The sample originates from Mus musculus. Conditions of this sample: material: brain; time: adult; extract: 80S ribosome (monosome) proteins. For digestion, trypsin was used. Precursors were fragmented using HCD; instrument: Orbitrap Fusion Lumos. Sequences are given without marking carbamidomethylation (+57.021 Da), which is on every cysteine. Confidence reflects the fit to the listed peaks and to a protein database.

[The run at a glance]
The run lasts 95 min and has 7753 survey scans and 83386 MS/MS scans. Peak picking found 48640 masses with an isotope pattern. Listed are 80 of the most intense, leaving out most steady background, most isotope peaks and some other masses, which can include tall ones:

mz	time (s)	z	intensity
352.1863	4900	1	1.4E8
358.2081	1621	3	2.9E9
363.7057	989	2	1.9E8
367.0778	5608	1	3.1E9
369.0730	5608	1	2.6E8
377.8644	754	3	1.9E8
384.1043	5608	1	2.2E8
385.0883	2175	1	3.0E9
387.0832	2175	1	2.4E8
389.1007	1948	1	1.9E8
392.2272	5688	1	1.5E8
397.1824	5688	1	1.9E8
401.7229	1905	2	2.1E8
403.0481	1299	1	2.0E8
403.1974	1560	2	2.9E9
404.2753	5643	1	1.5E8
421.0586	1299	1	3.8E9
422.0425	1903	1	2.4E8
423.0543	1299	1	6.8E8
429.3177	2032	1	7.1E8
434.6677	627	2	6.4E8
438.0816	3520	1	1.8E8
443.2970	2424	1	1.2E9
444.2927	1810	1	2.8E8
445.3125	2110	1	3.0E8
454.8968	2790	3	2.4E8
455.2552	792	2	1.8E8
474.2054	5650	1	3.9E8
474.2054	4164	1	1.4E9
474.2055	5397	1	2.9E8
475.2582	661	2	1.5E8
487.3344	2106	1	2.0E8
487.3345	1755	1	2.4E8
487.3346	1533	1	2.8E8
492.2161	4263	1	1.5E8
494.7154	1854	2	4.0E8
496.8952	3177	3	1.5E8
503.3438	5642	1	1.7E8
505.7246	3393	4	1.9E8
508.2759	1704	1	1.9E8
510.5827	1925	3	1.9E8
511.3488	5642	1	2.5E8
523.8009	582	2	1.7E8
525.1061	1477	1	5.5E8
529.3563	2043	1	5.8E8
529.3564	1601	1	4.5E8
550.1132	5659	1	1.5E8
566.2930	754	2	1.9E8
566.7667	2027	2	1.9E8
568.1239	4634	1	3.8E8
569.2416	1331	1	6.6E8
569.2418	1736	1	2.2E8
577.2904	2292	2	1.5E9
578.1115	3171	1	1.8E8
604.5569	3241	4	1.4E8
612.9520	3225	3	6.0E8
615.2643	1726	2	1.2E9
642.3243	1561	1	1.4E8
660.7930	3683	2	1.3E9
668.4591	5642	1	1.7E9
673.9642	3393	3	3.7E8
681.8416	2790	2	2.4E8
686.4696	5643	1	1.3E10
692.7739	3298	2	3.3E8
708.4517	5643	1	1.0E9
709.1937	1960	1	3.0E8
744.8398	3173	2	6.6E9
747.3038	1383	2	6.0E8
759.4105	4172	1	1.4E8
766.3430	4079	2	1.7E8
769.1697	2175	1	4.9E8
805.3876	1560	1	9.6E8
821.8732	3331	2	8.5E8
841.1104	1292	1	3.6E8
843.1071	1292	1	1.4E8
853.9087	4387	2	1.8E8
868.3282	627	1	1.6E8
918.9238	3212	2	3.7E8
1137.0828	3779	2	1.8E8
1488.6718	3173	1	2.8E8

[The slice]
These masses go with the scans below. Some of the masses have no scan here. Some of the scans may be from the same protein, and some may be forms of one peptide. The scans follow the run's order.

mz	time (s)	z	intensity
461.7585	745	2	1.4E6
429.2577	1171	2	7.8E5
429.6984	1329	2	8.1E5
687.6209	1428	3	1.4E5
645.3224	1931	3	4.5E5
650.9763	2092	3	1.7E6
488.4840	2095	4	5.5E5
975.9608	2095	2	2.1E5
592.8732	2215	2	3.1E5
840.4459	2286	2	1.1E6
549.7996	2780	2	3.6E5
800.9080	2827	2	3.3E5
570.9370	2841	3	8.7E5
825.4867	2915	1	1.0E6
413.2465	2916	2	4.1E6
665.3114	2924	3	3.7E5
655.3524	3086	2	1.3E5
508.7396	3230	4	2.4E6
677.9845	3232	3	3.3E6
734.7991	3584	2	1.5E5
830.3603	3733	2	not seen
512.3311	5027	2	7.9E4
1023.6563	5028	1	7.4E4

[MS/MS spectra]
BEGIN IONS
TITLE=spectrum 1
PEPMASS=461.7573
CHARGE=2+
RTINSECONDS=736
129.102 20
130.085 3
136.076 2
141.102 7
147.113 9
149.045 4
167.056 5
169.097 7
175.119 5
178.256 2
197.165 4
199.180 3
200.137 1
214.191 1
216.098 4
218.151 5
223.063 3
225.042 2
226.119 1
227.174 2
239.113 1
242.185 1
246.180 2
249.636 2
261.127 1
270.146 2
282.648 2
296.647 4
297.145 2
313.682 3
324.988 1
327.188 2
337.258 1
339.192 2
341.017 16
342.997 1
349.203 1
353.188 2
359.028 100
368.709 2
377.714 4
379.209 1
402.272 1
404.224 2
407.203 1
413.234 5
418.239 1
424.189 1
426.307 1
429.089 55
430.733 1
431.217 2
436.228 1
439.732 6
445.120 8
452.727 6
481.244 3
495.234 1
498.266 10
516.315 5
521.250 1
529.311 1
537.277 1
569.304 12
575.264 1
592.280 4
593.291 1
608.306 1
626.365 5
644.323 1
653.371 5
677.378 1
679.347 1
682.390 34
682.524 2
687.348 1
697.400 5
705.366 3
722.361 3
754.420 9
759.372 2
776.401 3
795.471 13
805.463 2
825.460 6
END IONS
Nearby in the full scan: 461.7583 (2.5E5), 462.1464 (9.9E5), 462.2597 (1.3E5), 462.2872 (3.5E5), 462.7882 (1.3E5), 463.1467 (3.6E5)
Interpreted peaks:
| m/z | ion |
|---|---|
| 129.10 | y1-H2O |
| 130.09 | y1-NH3 |
| 141.10 | a2 |
| 147.11 | y1 |
| 169.10 | b2 |
| 200.14 | y2-H2O |
| 218.15 | y2 |
| 261.13 | b5^2 |
| 270.15 | b3 |
| 296.65 | b6^2 |
| 327.19 | y6^2 |
| 353.19 | b7^2 |
| 368.71 | y7-H2O^2 |
| 377.71 | y7^2 |
| 379.21 | a4 |
| 402.27 | y4 |
| 404.22 | y8-H2O^2 |
| 407.20 | b4 |
| 413.23 | y8^2 |
| 436.23 | int. HNAL |
| 516.32 | y5 |
| 521.25 | b5 |
| 575.26 | b6-NH3 |
| 592.28 | b6 |
| 653.37 | y6 |
| 677.38 | a7 |
| 687.35 | b7-H2O |
| 705.37 | b7 |
| 754.42 | y7 |
| 759.37 | b8-NH3 |
| 776.40 | b8 |
| 825.46 | y8 |
Peptide: PATHNALAK
Assignment confidence: 0.99
From: Clathrin heavy chain 1 (Cltc, Q68FD5)

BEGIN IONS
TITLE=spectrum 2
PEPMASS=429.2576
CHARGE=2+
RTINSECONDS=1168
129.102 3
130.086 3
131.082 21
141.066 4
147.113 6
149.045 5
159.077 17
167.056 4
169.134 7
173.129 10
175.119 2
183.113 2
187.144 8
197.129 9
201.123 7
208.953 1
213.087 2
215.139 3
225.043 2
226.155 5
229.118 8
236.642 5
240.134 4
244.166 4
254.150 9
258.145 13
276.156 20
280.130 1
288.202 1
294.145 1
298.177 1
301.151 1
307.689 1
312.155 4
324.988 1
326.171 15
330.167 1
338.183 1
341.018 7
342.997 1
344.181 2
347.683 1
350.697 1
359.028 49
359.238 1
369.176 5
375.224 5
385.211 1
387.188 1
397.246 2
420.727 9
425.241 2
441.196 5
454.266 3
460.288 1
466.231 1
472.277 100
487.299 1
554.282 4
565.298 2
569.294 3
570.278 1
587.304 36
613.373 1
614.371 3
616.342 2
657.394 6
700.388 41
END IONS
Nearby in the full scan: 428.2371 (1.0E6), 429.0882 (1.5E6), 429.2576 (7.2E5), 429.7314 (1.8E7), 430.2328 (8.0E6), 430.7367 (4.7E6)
Interpreted peaks:
| m/z | ion |
|---|---|
| 129.10 | y1-H2O |
| 130.09 | y1-NH3 |
| 147.11 | y1 |
| 236.64 | y4^2 |
| 240.13 | b2-H2O |
| 258.15 | b2 |
| 276.16 | y2 |
| 326.17 | int. PVE |
| 375.22 | y3 |
| 454.27 | y4-H2O |
| 472.28 | y4 |
Peptide: KEKPVEK
Assignment confidence: 0.70
From: Centrosome-associated protein 350 (Cep350, E9Q309) (or a close relative), if the peptide is right

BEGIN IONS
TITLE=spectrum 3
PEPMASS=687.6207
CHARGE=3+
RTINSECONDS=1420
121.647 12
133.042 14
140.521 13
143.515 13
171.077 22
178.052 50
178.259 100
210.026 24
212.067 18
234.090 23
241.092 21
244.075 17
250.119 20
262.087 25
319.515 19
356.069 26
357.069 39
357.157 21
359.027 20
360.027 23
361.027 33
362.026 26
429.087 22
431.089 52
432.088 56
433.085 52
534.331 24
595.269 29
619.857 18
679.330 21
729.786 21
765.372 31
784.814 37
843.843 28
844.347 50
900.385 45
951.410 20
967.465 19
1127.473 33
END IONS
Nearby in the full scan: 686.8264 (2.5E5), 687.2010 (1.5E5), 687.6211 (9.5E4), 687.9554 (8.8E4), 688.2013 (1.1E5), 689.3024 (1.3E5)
Interpreted peaks:
| m/z | ion |
|---|---|
| 133.04 | a1 |
| 234.09 | a2 |
| 244.08 | b2-H2O |
| 262.09 | b2 |
| 357.16 | b3-H2O |
| 595.27 | y4 |
| 765.37 | y6 |
| 784.81 | y13-NH3^2 |
| 843.84 | y14^2 |
| 844.35 | y14^2 13C |
| 900.39 | y15^2 |
| 1127.47 | y9 |
Peptide: CTLTQDSQCSDGLCCKK
Assignment confidence: 0.90
From: Disintegrin and metalloproteinase domain-containing protein 22 (Adam22, Q9R1V6)

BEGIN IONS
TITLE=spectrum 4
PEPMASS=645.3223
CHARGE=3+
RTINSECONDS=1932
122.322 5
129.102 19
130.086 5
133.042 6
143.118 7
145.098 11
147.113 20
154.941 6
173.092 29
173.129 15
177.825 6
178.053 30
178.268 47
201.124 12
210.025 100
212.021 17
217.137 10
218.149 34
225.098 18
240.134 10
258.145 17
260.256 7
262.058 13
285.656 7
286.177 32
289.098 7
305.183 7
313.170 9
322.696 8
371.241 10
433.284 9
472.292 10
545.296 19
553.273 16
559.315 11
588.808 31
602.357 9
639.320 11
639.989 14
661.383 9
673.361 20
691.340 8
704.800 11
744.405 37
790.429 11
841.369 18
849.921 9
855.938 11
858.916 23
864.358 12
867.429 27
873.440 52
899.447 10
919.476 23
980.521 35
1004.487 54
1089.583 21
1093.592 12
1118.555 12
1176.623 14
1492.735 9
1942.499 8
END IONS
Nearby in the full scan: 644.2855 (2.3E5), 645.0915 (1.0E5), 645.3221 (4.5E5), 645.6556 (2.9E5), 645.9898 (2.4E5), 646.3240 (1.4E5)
Interpreted peaks:
| m/z | ion |
|---|---|
| 129.10 | y1-H2O |
| 130.09 | y1-NH3 |
| 133.04 | immonium C(cam) |
| 147.11 | y1 |
| 201.12 | y2-NH3 |
| 218.15 | y2 |
| 225.10 | b2 |
| 289.10 | int. AGC |
| 553.27 | b6 |
| 639.32 | precursor-H2O^3 |
| 691.34 | y11^2 |
| 841.37 | b8 |
| 849.92 | b15-H2O^2 |
| 858.92 | b15^2 |
| 867.43 | y7 |
| 980.52 | y8 |
| 1093.59 | y9 |
| 1492.74 | y13-NH3 |
Peptide: HSSLAGCQIINYRTDAK
Assignment confidence: 0.90
From: Clathrin heavy chain 1 (Cltc, Q68FD5)

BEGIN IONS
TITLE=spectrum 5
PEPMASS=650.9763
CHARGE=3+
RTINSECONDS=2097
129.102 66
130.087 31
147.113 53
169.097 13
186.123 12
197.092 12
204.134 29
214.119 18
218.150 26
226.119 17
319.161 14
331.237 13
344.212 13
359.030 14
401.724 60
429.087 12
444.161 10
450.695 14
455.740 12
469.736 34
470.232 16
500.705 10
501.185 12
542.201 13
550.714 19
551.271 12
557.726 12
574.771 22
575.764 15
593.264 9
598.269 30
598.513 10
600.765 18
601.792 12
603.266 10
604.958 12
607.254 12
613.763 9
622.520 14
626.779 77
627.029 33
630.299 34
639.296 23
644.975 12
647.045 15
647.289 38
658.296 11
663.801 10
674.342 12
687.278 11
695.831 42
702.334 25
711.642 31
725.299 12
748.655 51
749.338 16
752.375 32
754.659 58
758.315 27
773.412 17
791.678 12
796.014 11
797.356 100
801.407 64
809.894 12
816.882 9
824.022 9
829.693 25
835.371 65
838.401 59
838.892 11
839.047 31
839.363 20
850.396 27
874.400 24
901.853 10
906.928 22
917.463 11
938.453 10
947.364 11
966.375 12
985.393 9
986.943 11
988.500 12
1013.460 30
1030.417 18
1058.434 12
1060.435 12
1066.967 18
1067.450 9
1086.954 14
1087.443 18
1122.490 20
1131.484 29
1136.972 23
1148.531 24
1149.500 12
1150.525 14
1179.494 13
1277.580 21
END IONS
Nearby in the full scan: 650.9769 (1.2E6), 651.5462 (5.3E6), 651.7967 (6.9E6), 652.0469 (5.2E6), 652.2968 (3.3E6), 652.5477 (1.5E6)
Interpreted peaks:
| m/z | ion |
|---|---|
| 129.10 | y1-H2O |
| 130.09 | y1-NH3 |
| 147.11 | y1 |
| 186.12 | y2-H2O |
| 204.13 | y2 |
| 319.16 | y3 |
| 469.74 | b8^2 |
| 551.27 | b9^2 |
| 575.76 | y10^2 |
| 601.79 | b10^2 |
| 603.27 | b5 |
| 630.30 | b11^2 |
| 644.98 | precursor-H2O^3 |
| 674.34 | a6 |
| 695.83 | b12^2 |
| 702.33 | b6 |
| 773.41 | a7 |
| 801.41 | b7 |
| 816.88 | b14^2 |
| 850.40 | y8 |
| 874.40 | b15^2 |
| 938.45 | b8 |
| 1013.46 | y9 |
| 1150.53 | y10 |
Peptide: RGQTCVVHYTGMLEDGK
Assignment confidence: 0.99
From: Peptidyl-prolyl cis-trans isomerase FKBP1A (Fkbp1a, P26883)
Probable co-eluting peptide: VNKECCHGDLLECADDRAELAK [z=4] - b2 214.12, y2 218.15, y3 331.24, y8 917.46, b8 985.39, y9 988.50, y10 1148.53, y11 1277.58

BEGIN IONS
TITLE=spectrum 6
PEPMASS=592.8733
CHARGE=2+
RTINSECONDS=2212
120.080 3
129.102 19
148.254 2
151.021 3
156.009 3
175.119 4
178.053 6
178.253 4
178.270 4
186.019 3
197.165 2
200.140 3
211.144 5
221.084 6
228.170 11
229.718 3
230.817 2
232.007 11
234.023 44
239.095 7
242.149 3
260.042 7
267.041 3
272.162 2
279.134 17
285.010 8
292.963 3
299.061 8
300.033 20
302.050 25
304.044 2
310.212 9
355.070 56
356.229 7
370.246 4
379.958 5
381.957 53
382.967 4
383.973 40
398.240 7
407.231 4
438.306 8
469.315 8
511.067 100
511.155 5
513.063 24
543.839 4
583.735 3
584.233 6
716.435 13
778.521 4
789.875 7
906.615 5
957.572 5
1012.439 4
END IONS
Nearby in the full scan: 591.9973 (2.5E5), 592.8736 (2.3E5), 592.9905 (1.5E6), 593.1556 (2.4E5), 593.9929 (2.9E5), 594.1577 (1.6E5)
Interpreted peaks:
| m/z | ion |
|---|---|
| 211.14 | b2-NH3 |
| 228.17 | b2 |
| 279.13 | y2 |
| 356.23 | b3 |
| 407.23 | y3 |
| 469.32 | b4 |
| 716.44 | y6 |
| 778.52 | b7 |
| 906.62 | b8 |
| 957.57 | y8 |
Peptide: VKQLPLVKPY
Assignment confidence: 0.60
From: Clathrin heavy chain 1 (Cltc, Q68FD5), if the peptide is right

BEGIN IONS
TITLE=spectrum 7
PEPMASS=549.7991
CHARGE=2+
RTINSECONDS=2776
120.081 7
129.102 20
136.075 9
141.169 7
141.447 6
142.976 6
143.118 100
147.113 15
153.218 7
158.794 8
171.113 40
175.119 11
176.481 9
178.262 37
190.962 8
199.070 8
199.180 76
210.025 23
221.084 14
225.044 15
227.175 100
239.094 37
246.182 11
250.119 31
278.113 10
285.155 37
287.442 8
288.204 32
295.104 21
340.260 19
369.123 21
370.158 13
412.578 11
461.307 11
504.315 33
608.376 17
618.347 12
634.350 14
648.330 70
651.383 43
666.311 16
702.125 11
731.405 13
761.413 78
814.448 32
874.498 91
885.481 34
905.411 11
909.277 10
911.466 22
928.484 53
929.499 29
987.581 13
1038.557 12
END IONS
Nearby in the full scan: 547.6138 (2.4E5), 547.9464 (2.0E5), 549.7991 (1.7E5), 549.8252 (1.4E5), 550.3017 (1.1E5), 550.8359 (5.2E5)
Interpreted peaks:
| m/z | ion |
|---|---|
| 120.08 | immonium F |
| 129.10 | y1-H2O |
| 136.08 | immonium Y |
| 143.12 | a2 |
| 147.11 | y1 |
| 171.11 | b2 |
| 246.18 | y2 |
| 285.16 | b3 |
| 504.32 | y4 |
| 651.38 | y5 |
| 814.45 | y6 |
| 911.47 | y7-NH3 |
| 928.48 | y7 |
Peptide: AVNYFSK(carb)VK
Assignment confidence: 0.90
From: Clathrin heavy chain 1 (Cltc, Q68FD5)

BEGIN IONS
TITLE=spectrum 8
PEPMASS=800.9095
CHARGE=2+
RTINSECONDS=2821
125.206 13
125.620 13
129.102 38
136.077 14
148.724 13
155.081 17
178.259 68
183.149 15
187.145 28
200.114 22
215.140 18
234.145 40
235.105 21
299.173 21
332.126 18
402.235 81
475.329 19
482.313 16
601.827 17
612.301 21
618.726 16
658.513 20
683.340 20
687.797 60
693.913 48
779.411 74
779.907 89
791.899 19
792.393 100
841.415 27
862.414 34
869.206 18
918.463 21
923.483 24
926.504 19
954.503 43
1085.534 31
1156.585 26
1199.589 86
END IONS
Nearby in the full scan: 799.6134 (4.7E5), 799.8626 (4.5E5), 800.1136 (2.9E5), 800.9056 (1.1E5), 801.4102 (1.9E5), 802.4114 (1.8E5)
Interpreted peaks:
| m/z | ion |
|---|---|
| 129.10 | y1-H2O |
| 200.11 | b1 |
| 234.15 | y2 |
| 402.24 | y4 |
| 683.34 | b6 |
| 791.90 | precursor-H2O^2 |
| 792.39 | precursor-NH3^2 |
| 841.42 | b8 |
| 918.46 | y9 |
| 926.50 | a9 |
| 954.50 | b9 |
| 1085.53 | b10 |
| 1199.59 | b11 |
Peptide: (carb)-RPISADSAIMNPASK
Assignment confidence: 0.70
From: Clathrin heavy chain 1 (Cltc, Q68FD5), if the peptide is right

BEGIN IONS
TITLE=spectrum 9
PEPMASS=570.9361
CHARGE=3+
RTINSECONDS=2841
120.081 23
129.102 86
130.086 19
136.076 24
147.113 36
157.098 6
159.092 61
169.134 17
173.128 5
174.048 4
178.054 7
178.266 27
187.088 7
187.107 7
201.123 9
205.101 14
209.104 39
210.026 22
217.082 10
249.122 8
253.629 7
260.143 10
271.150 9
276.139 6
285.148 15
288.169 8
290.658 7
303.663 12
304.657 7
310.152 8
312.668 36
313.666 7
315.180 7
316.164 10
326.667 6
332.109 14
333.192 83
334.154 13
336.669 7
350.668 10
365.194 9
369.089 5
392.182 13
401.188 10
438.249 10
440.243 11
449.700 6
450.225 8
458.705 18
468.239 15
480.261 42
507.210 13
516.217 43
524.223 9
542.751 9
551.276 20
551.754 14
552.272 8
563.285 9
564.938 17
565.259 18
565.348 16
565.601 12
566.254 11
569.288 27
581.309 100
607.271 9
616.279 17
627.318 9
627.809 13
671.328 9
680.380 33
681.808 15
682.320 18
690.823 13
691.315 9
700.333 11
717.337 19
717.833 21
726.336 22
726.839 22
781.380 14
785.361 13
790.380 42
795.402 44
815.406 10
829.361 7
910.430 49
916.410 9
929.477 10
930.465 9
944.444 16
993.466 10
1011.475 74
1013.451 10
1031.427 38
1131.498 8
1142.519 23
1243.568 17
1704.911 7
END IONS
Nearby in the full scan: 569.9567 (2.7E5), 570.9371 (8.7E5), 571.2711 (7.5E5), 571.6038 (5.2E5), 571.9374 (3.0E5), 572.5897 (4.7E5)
Interpreted peaks:
| m/z | ion |
|---|---|
| 120.08 | immonium F |
| 129.10 | y1-H2O |
| 130.09 | y1-NH3 |
| 147.11 | y1 |
| 159.09 | immonium W |
| 173.13 | int. VT-CO |
| 201.12 | int. VT |
| 209.10 | int. AH |
| 217.08 | int. TD |
| 249.12 | int. TF |
| 260.14 | b2 |
| 276.14 | b5-H2O^2 |
| 285.15 | b5^2 |
| 310.15 | int. AHT |
| 315.18 | y2-H2O |
| 316.16 | y2-NH3 |
| 332.11 | int. TDD |
| 333.19 | y2 |
| 334.15 | int. FW |
| 350.67 | b6^2 |
| 392.18 | b7-H2O^2 |
| 401.19 | b7^2 |
| 438.25 | int. KAHT |
| 440.24 | a4 |
| 449.70 | b8-H2O^2 |
| 450.23 | b4-H2O |
| 458.71 | b8^2 |
| 468.24 | b4 |
| 480.26 | y3 |
| 507.21 | b9-H2O^2 |
| 516.22 | b9^2 |
| 551.28 | b5-H2O |
| 564.94 | precursor-H2O^3 |
| 565.26 | precursor-NH3^3 |
| 569.29 | b5 |
| 581.31 | y4 |
| 607.27 | b11-H2O^2 |
| 616.28 | b11^2 |
| 680.38 | y5 |
| 681.81 | y11-H2O^2 |
| 682.32 | b6-H2O |
| 690.82 | y11^2 |
| 700.33 | b6 |
| 717.34 | y12-H2O^2 |
| 717.83 | y12-H2O^2 13C |
| 726.34 | y12^2 |
| 726.84 | y12^2 13C |
| 781.38 | y13-H2O^2 |
| 790.38 | y13^2 |
| 795.40 | y6 |
| 910.43 | y7 |
| 916.41 | b8 |
| 993.47 | y8-H2O |
| 1011.48 | y8 |
| 1031.43 | b9 |
| 1142.52 | y9 |
| 1243.57 | y10 |
Peptide: MKAHTMTDDVTFWK
Assignment confidence: 0.99
From: Clathrin heavy chain 1 (Cltc, Q68FD5)

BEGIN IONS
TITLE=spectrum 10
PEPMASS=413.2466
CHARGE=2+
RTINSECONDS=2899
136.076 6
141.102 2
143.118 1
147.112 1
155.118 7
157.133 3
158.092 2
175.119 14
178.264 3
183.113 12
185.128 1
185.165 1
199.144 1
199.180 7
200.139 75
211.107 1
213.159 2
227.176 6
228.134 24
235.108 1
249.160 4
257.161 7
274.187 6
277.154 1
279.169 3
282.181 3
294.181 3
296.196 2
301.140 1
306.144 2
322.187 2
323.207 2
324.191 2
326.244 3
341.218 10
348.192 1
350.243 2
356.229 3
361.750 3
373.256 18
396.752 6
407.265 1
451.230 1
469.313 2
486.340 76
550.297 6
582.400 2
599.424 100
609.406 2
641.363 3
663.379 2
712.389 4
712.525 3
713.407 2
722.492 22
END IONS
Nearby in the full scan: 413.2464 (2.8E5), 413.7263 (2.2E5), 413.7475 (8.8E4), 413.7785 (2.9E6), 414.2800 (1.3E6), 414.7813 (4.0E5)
Interpreted peaks:
| m/z | ion |
|---|---|
| 136.08 | immonium Y |
| 147.11 | y1 |
| 157.13 | a2 |
| 185.13 | b2 |
| 277.15 | y2-NH3 |
| 294.18 | y2 |
| 348.19 | y6-NH3^2 |
| 407.27 | y3 |
| 641.36 | y5 |
Peptide: IAAYLFK
Assignment confidence: 0.90
From: Clathrin heavy chain 1 (Cltc, Q68FD5)
Probable co-eluting peptide: NLILVVR [z=2] - y1 175.12, b2 228.13, y2 274.19, b3 341.22, y3 373.26, y4 486.34, y5 599.42

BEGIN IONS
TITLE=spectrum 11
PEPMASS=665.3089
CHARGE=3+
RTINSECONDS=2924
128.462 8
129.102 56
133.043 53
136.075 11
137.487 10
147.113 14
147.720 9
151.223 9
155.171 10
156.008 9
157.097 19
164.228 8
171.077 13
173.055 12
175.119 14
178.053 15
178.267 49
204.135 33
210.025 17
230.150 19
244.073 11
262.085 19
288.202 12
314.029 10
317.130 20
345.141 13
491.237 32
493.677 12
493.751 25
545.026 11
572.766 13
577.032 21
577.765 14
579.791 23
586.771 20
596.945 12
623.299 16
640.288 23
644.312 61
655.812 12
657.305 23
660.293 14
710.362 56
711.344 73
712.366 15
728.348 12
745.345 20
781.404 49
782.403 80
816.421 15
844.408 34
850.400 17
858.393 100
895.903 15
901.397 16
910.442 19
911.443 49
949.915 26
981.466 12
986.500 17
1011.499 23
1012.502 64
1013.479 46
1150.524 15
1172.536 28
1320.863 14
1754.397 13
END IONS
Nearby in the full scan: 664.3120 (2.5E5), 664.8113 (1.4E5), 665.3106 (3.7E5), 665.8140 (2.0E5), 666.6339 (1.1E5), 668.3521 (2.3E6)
Interpreted peaks: none
Peptide: none found

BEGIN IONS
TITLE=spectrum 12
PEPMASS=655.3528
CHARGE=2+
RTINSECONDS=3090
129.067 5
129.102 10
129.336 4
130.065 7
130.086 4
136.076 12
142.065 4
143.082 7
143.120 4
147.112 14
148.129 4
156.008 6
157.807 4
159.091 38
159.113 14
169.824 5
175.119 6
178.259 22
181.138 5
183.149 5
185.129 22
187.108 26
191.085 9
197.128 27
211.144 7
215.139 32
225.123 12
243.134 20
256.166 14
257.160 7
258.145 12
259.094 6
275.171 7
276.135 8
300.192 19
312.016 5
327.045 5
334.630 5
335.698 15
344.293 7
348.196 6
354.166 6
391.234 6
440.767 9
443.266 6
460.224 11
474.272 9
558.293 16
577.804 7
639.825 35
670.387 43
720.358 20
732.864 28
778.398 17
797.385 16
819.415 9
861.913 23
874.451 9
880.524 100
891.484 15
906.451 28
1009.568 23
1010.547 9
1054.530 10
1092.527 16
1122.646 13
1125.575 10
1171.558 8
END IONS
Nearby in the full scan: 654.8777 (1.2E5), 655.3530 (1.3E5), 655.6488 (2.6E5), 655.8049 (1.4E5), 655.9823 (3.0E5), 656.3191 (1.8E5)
Interpreted peaks:
| m/z | ion |
|---|---|
| 136.08 | immonium Y |
| 175.12 | y1 |
| 185.13 | b2 |
| 256.17 | b3 |
| 460.22 | y4 |
| 778.40 | y6 |
| 874.45 | y7-NH3 |
| 891.48 | y7 |
| 1054.53 | y8 |
| 1125.58 | y9 |
Peptide: IAAYLFK(carb)GNNR
Assignment confidence: 0.40
From: Clathrin heavy chain 1 (Cltc, Q68FD5), if the peptide is right

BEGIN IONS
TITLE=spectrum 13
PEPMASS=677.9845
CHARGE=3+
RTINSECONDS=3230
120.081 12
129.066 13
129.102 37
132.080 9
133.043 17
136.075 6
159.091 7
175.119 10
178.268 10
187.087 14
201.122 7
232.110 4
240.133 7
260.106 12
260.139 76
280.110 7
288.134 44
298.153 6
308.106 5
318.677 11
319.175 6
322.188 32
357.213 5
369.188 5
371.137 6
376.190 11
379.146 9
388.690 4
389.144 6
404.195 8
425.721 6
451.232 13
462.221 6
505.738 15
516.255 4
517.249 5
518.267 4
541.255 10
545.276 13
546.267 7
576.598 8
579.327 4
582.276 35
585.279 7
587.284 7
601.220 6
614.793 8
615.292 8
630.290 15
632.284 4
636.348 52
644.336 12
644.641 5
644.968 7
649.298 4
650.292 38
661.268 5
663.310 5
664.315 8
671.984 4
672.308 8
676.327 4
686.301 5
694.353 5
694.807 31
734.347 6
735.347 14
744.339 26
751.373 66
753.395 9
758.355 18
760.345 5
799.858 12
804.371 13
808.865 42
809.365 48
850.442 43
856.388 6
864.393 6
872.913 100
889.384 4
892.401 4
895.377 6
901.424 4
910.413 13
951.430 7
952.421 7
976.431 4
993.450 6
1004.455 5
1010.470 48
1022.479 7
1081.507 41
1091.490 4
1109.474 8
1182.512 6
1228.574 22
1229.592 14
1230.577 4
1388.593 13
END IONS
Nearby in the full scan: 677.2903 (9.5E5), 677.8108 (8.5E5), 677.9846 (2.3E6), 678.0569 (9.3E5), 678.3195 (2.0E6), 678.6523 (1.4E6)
Interpreted peaks:
| m/z | ion |
|---|---|
| 120.08 | immonium F |
| 133.04 | immonium C(cam) |
| 159.09 | immonium W |
| 175.12 | y1 |
| 232.11 | int. VC-CO |
| 260.11 | int. VC |
| 260.14 | a2 |
| 280.11 | int. CF-CO |
| 288.13 | b2 |
| 308.11 | int. CF |
| 318.68 | y5^2 |
| 322.19 | y2 |
| 357.21 | int. KEV |
| 376.19 | y6^2 |
| 379.15 | int. CFA |
| 425.72 | y7^2 |
| 451.23 | y3 |
| 505.74 | y8^2 |
| 541.26 | y9^2 |
| 545.28 | b4 |
| 579.33 | y4 |
| 582.28 | y14^3 |
| 614.79 | y10^2 |
| 615.29 | y10^2 13C |
| 632.28 | b10-H2O^2 |
| 636.35 | y5 |
| 644.34 | b5 |
| 671.98 | precursor-H2O^3 |
| 672.31 | precursor-NH3^3 |
| 686.30 | y11-NH3^2 |
| 694.81 | y11^2 |
| 734.35 | y6-NH3 |
| 735.35 | y12-H2O^2 |
| 744.34 | y12^2 |
| 751.37 | y6 |
| 799.86 | y13-H2O^2 |
| 804.37 | b6 |
| 808.87 | y13^2 |
| 809.37 | y13^2 13C |
| 850.44 | y7 |
| 864.39 | y14-NH3^2 |
| 872.91 | y14^2 |
| 951.43 | b7 |
| 993.45 | y8-NH3 |
| 1004.46 | b8-H2O |
| 1010.47 | y8 |
| 1022.48 | b8 |
| 1081.51 | y9 |
| 1182.51 | b9 |
| 1228.57 | y10 |
| 1388.59 | y11 |
Peptide: TWKEVCFACVDGKEFR
Assignment confidence: 0.99
From: Clathrin heavy chain 1 (Cltc, Q68FD5)

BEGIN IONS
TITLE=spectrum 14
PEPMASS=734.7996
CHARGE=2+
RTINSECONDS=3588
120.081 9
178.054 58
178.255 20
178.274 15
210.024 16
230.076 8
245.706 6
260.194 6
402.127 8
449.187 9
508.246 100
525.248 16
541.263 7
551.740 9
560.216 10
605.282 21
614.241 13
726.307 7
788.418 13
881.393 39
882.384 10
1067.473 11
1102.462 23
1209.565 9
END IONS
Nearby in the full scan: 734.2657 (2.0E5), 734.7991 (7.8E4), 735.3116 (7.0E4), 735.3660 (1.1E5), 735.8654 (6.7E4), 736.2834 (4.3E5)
Interpreted peaks:
| m/z | ion |
|---|---|
| 120.08 | immonium F |
| 230.08 | b2 |
| 402.13 | b4 |
| 605.28 | y5 |
| 881.39 | y7 |
| 1067.47 | y8 |
Peptide: NDDGWFEGVCNR
Assignment confidence: 0.90
From: Abl interactor 1 (Abi1, Q8CBW3)

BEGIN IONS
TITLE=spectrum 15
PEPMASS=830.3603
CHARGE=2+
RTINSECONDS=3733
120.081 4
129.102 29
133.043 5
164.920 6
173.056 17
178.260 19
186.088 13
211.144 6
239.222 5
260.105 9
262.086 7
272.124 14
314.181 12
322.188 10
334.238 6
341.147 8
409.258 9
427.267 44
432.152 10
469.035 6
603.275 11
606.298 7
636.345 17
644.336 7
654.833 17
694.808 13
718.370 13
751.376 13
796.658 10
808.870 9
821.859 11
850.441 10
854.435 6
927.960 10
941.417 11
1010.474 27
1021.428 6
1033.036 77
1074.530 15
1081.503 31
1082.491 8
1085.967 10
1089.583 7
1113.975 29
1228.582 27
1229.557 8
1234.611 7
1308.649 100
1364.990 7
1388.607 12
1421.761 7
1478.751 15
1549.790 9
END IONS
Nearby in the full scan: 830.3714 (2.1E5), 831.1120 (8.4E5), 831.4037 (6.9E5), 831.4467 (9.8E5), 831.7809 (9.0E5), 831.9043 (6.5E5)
Compared with scan 13, this peptide measures about 372.23 Da lighter. Recurring here: that scan's y5, y6, y7, y8, y9, y10, y11 and y11^2. Shifted by that mass: scan 13's b4 to 173.06 (b1 here), b6 to 432.15 (b3 here).
Interpreted peaks:
| m/z | ion |
|---|---|
| 120.08 | immonium F |
| 133.04 | immonium C(cam) |
| 173.06 | b1 |
| 272.12 | b2 |
| 322.19 | y2 |
| 432.15 | b3 |
| 636.35 | y5 |
| 694.81 | y11^2 |
| 751.38 | y6 |
| 821.86 | precursor-NH3^2 |
| 850.44 | y7 |
| 1010.47 | y8 |
| 1081.50 | y9 |
| 1228.58 | y10 |
| 1388.61 | y11 |
Peptide: (carb)-EVCFACVDGKEFR
Assignment confidence: 0.90
From: Clathrin heavy chain 1 (Cltc, Q68FD5)

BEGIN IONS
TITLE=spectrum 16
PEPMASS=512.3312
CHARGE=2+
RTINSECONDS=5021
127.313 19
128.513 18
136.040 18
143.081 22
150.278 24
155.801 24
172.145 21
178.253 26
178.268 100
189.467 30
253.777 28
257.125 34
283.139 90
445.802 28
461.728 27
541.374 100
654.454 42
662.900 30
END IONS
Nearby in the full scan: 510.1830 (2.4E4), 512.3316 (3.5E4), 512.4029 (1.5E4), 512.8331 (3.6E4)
Interpreted peaks:
| m/z | ion |
|---|---|
| 541.37 | y5 |
| 654.45 | y6 |
Peptide: LQQLPALIK
Assignment confidence: 0.90
From: Coiled-coil domain-containing protein 87 (Ccdc87, Q8CDL9)

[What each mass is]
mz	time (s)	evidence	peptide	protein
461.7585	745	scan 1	PATHNALAK	Cltc
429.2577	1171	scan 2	KEKPVEK (uncertain)	Cep350 (or a close relative), if the peptide is right
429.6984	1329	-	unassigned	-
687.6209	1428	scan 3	CTLTQDSQCSDGLCCKK	Adam22
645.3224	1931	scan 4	HSSLAGCQIINYRTDAK	Cltc
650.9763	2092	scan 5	RGQTCVVHYTGMLEDGK	Fkbp1a
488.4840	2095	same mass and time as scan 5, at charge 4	RGQTCVVHYTGMLEDGK	Fkbp1a
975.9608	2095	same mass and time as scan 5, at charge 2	RGQTCVVHYTGMLEDGK	Fkbp1a
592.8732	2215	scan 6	VKQLPLVKPY (uncertain)	Cltc, if the peptide is right
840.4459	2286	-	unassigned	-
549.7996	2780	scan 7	AVNYFSK(carb)VK	Cltc
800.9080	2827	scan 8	(carb)-RPISADSAIMNPASK (uncertain)	Cltc, if the peptide is right
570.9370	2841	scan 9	MKAHTMTDDVTFWK	Cltc
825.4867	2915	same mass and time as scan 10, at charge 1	IAAYLFK	Cltc
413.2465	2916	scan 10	IAAYLFK	Cltc
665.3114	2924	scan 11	unassigned	-
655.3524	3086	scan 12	IAAYLFK(carb)GNNR (only a guess)	Cltc, if the peptide is right
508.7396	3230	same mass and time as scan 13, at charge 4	TWKEVCFACVDGKEFR	Cltc
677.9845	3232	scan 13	TWKEVCFACVDGKEFR	Cltc
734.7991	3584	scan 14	NDDGWFEGVCNR	Abi1
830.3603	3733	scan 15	(carb)-EVCFACVDGKEFR	Cltc
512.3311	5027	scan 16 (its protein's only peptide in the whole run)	LQQLPALIK	Ccdc87 (rests on one peptide)
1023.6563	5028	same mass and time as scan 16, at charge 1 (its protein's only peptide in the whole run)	LQQLPALIK	Ccdc87 (rests on one peptide)

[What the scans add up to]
- Scans 1, 4, 7, 9, 10, 13 and 15: 7 peptides of Clathrin heavy chain 1 (Cltc, Q68FD5). These scans cover residues 99-112, 145-161, 873-881, 1252-1267, 1435-1443 and 1510-1516 of its 1675 residues. Scans 6, 8 and 12 may belong here too.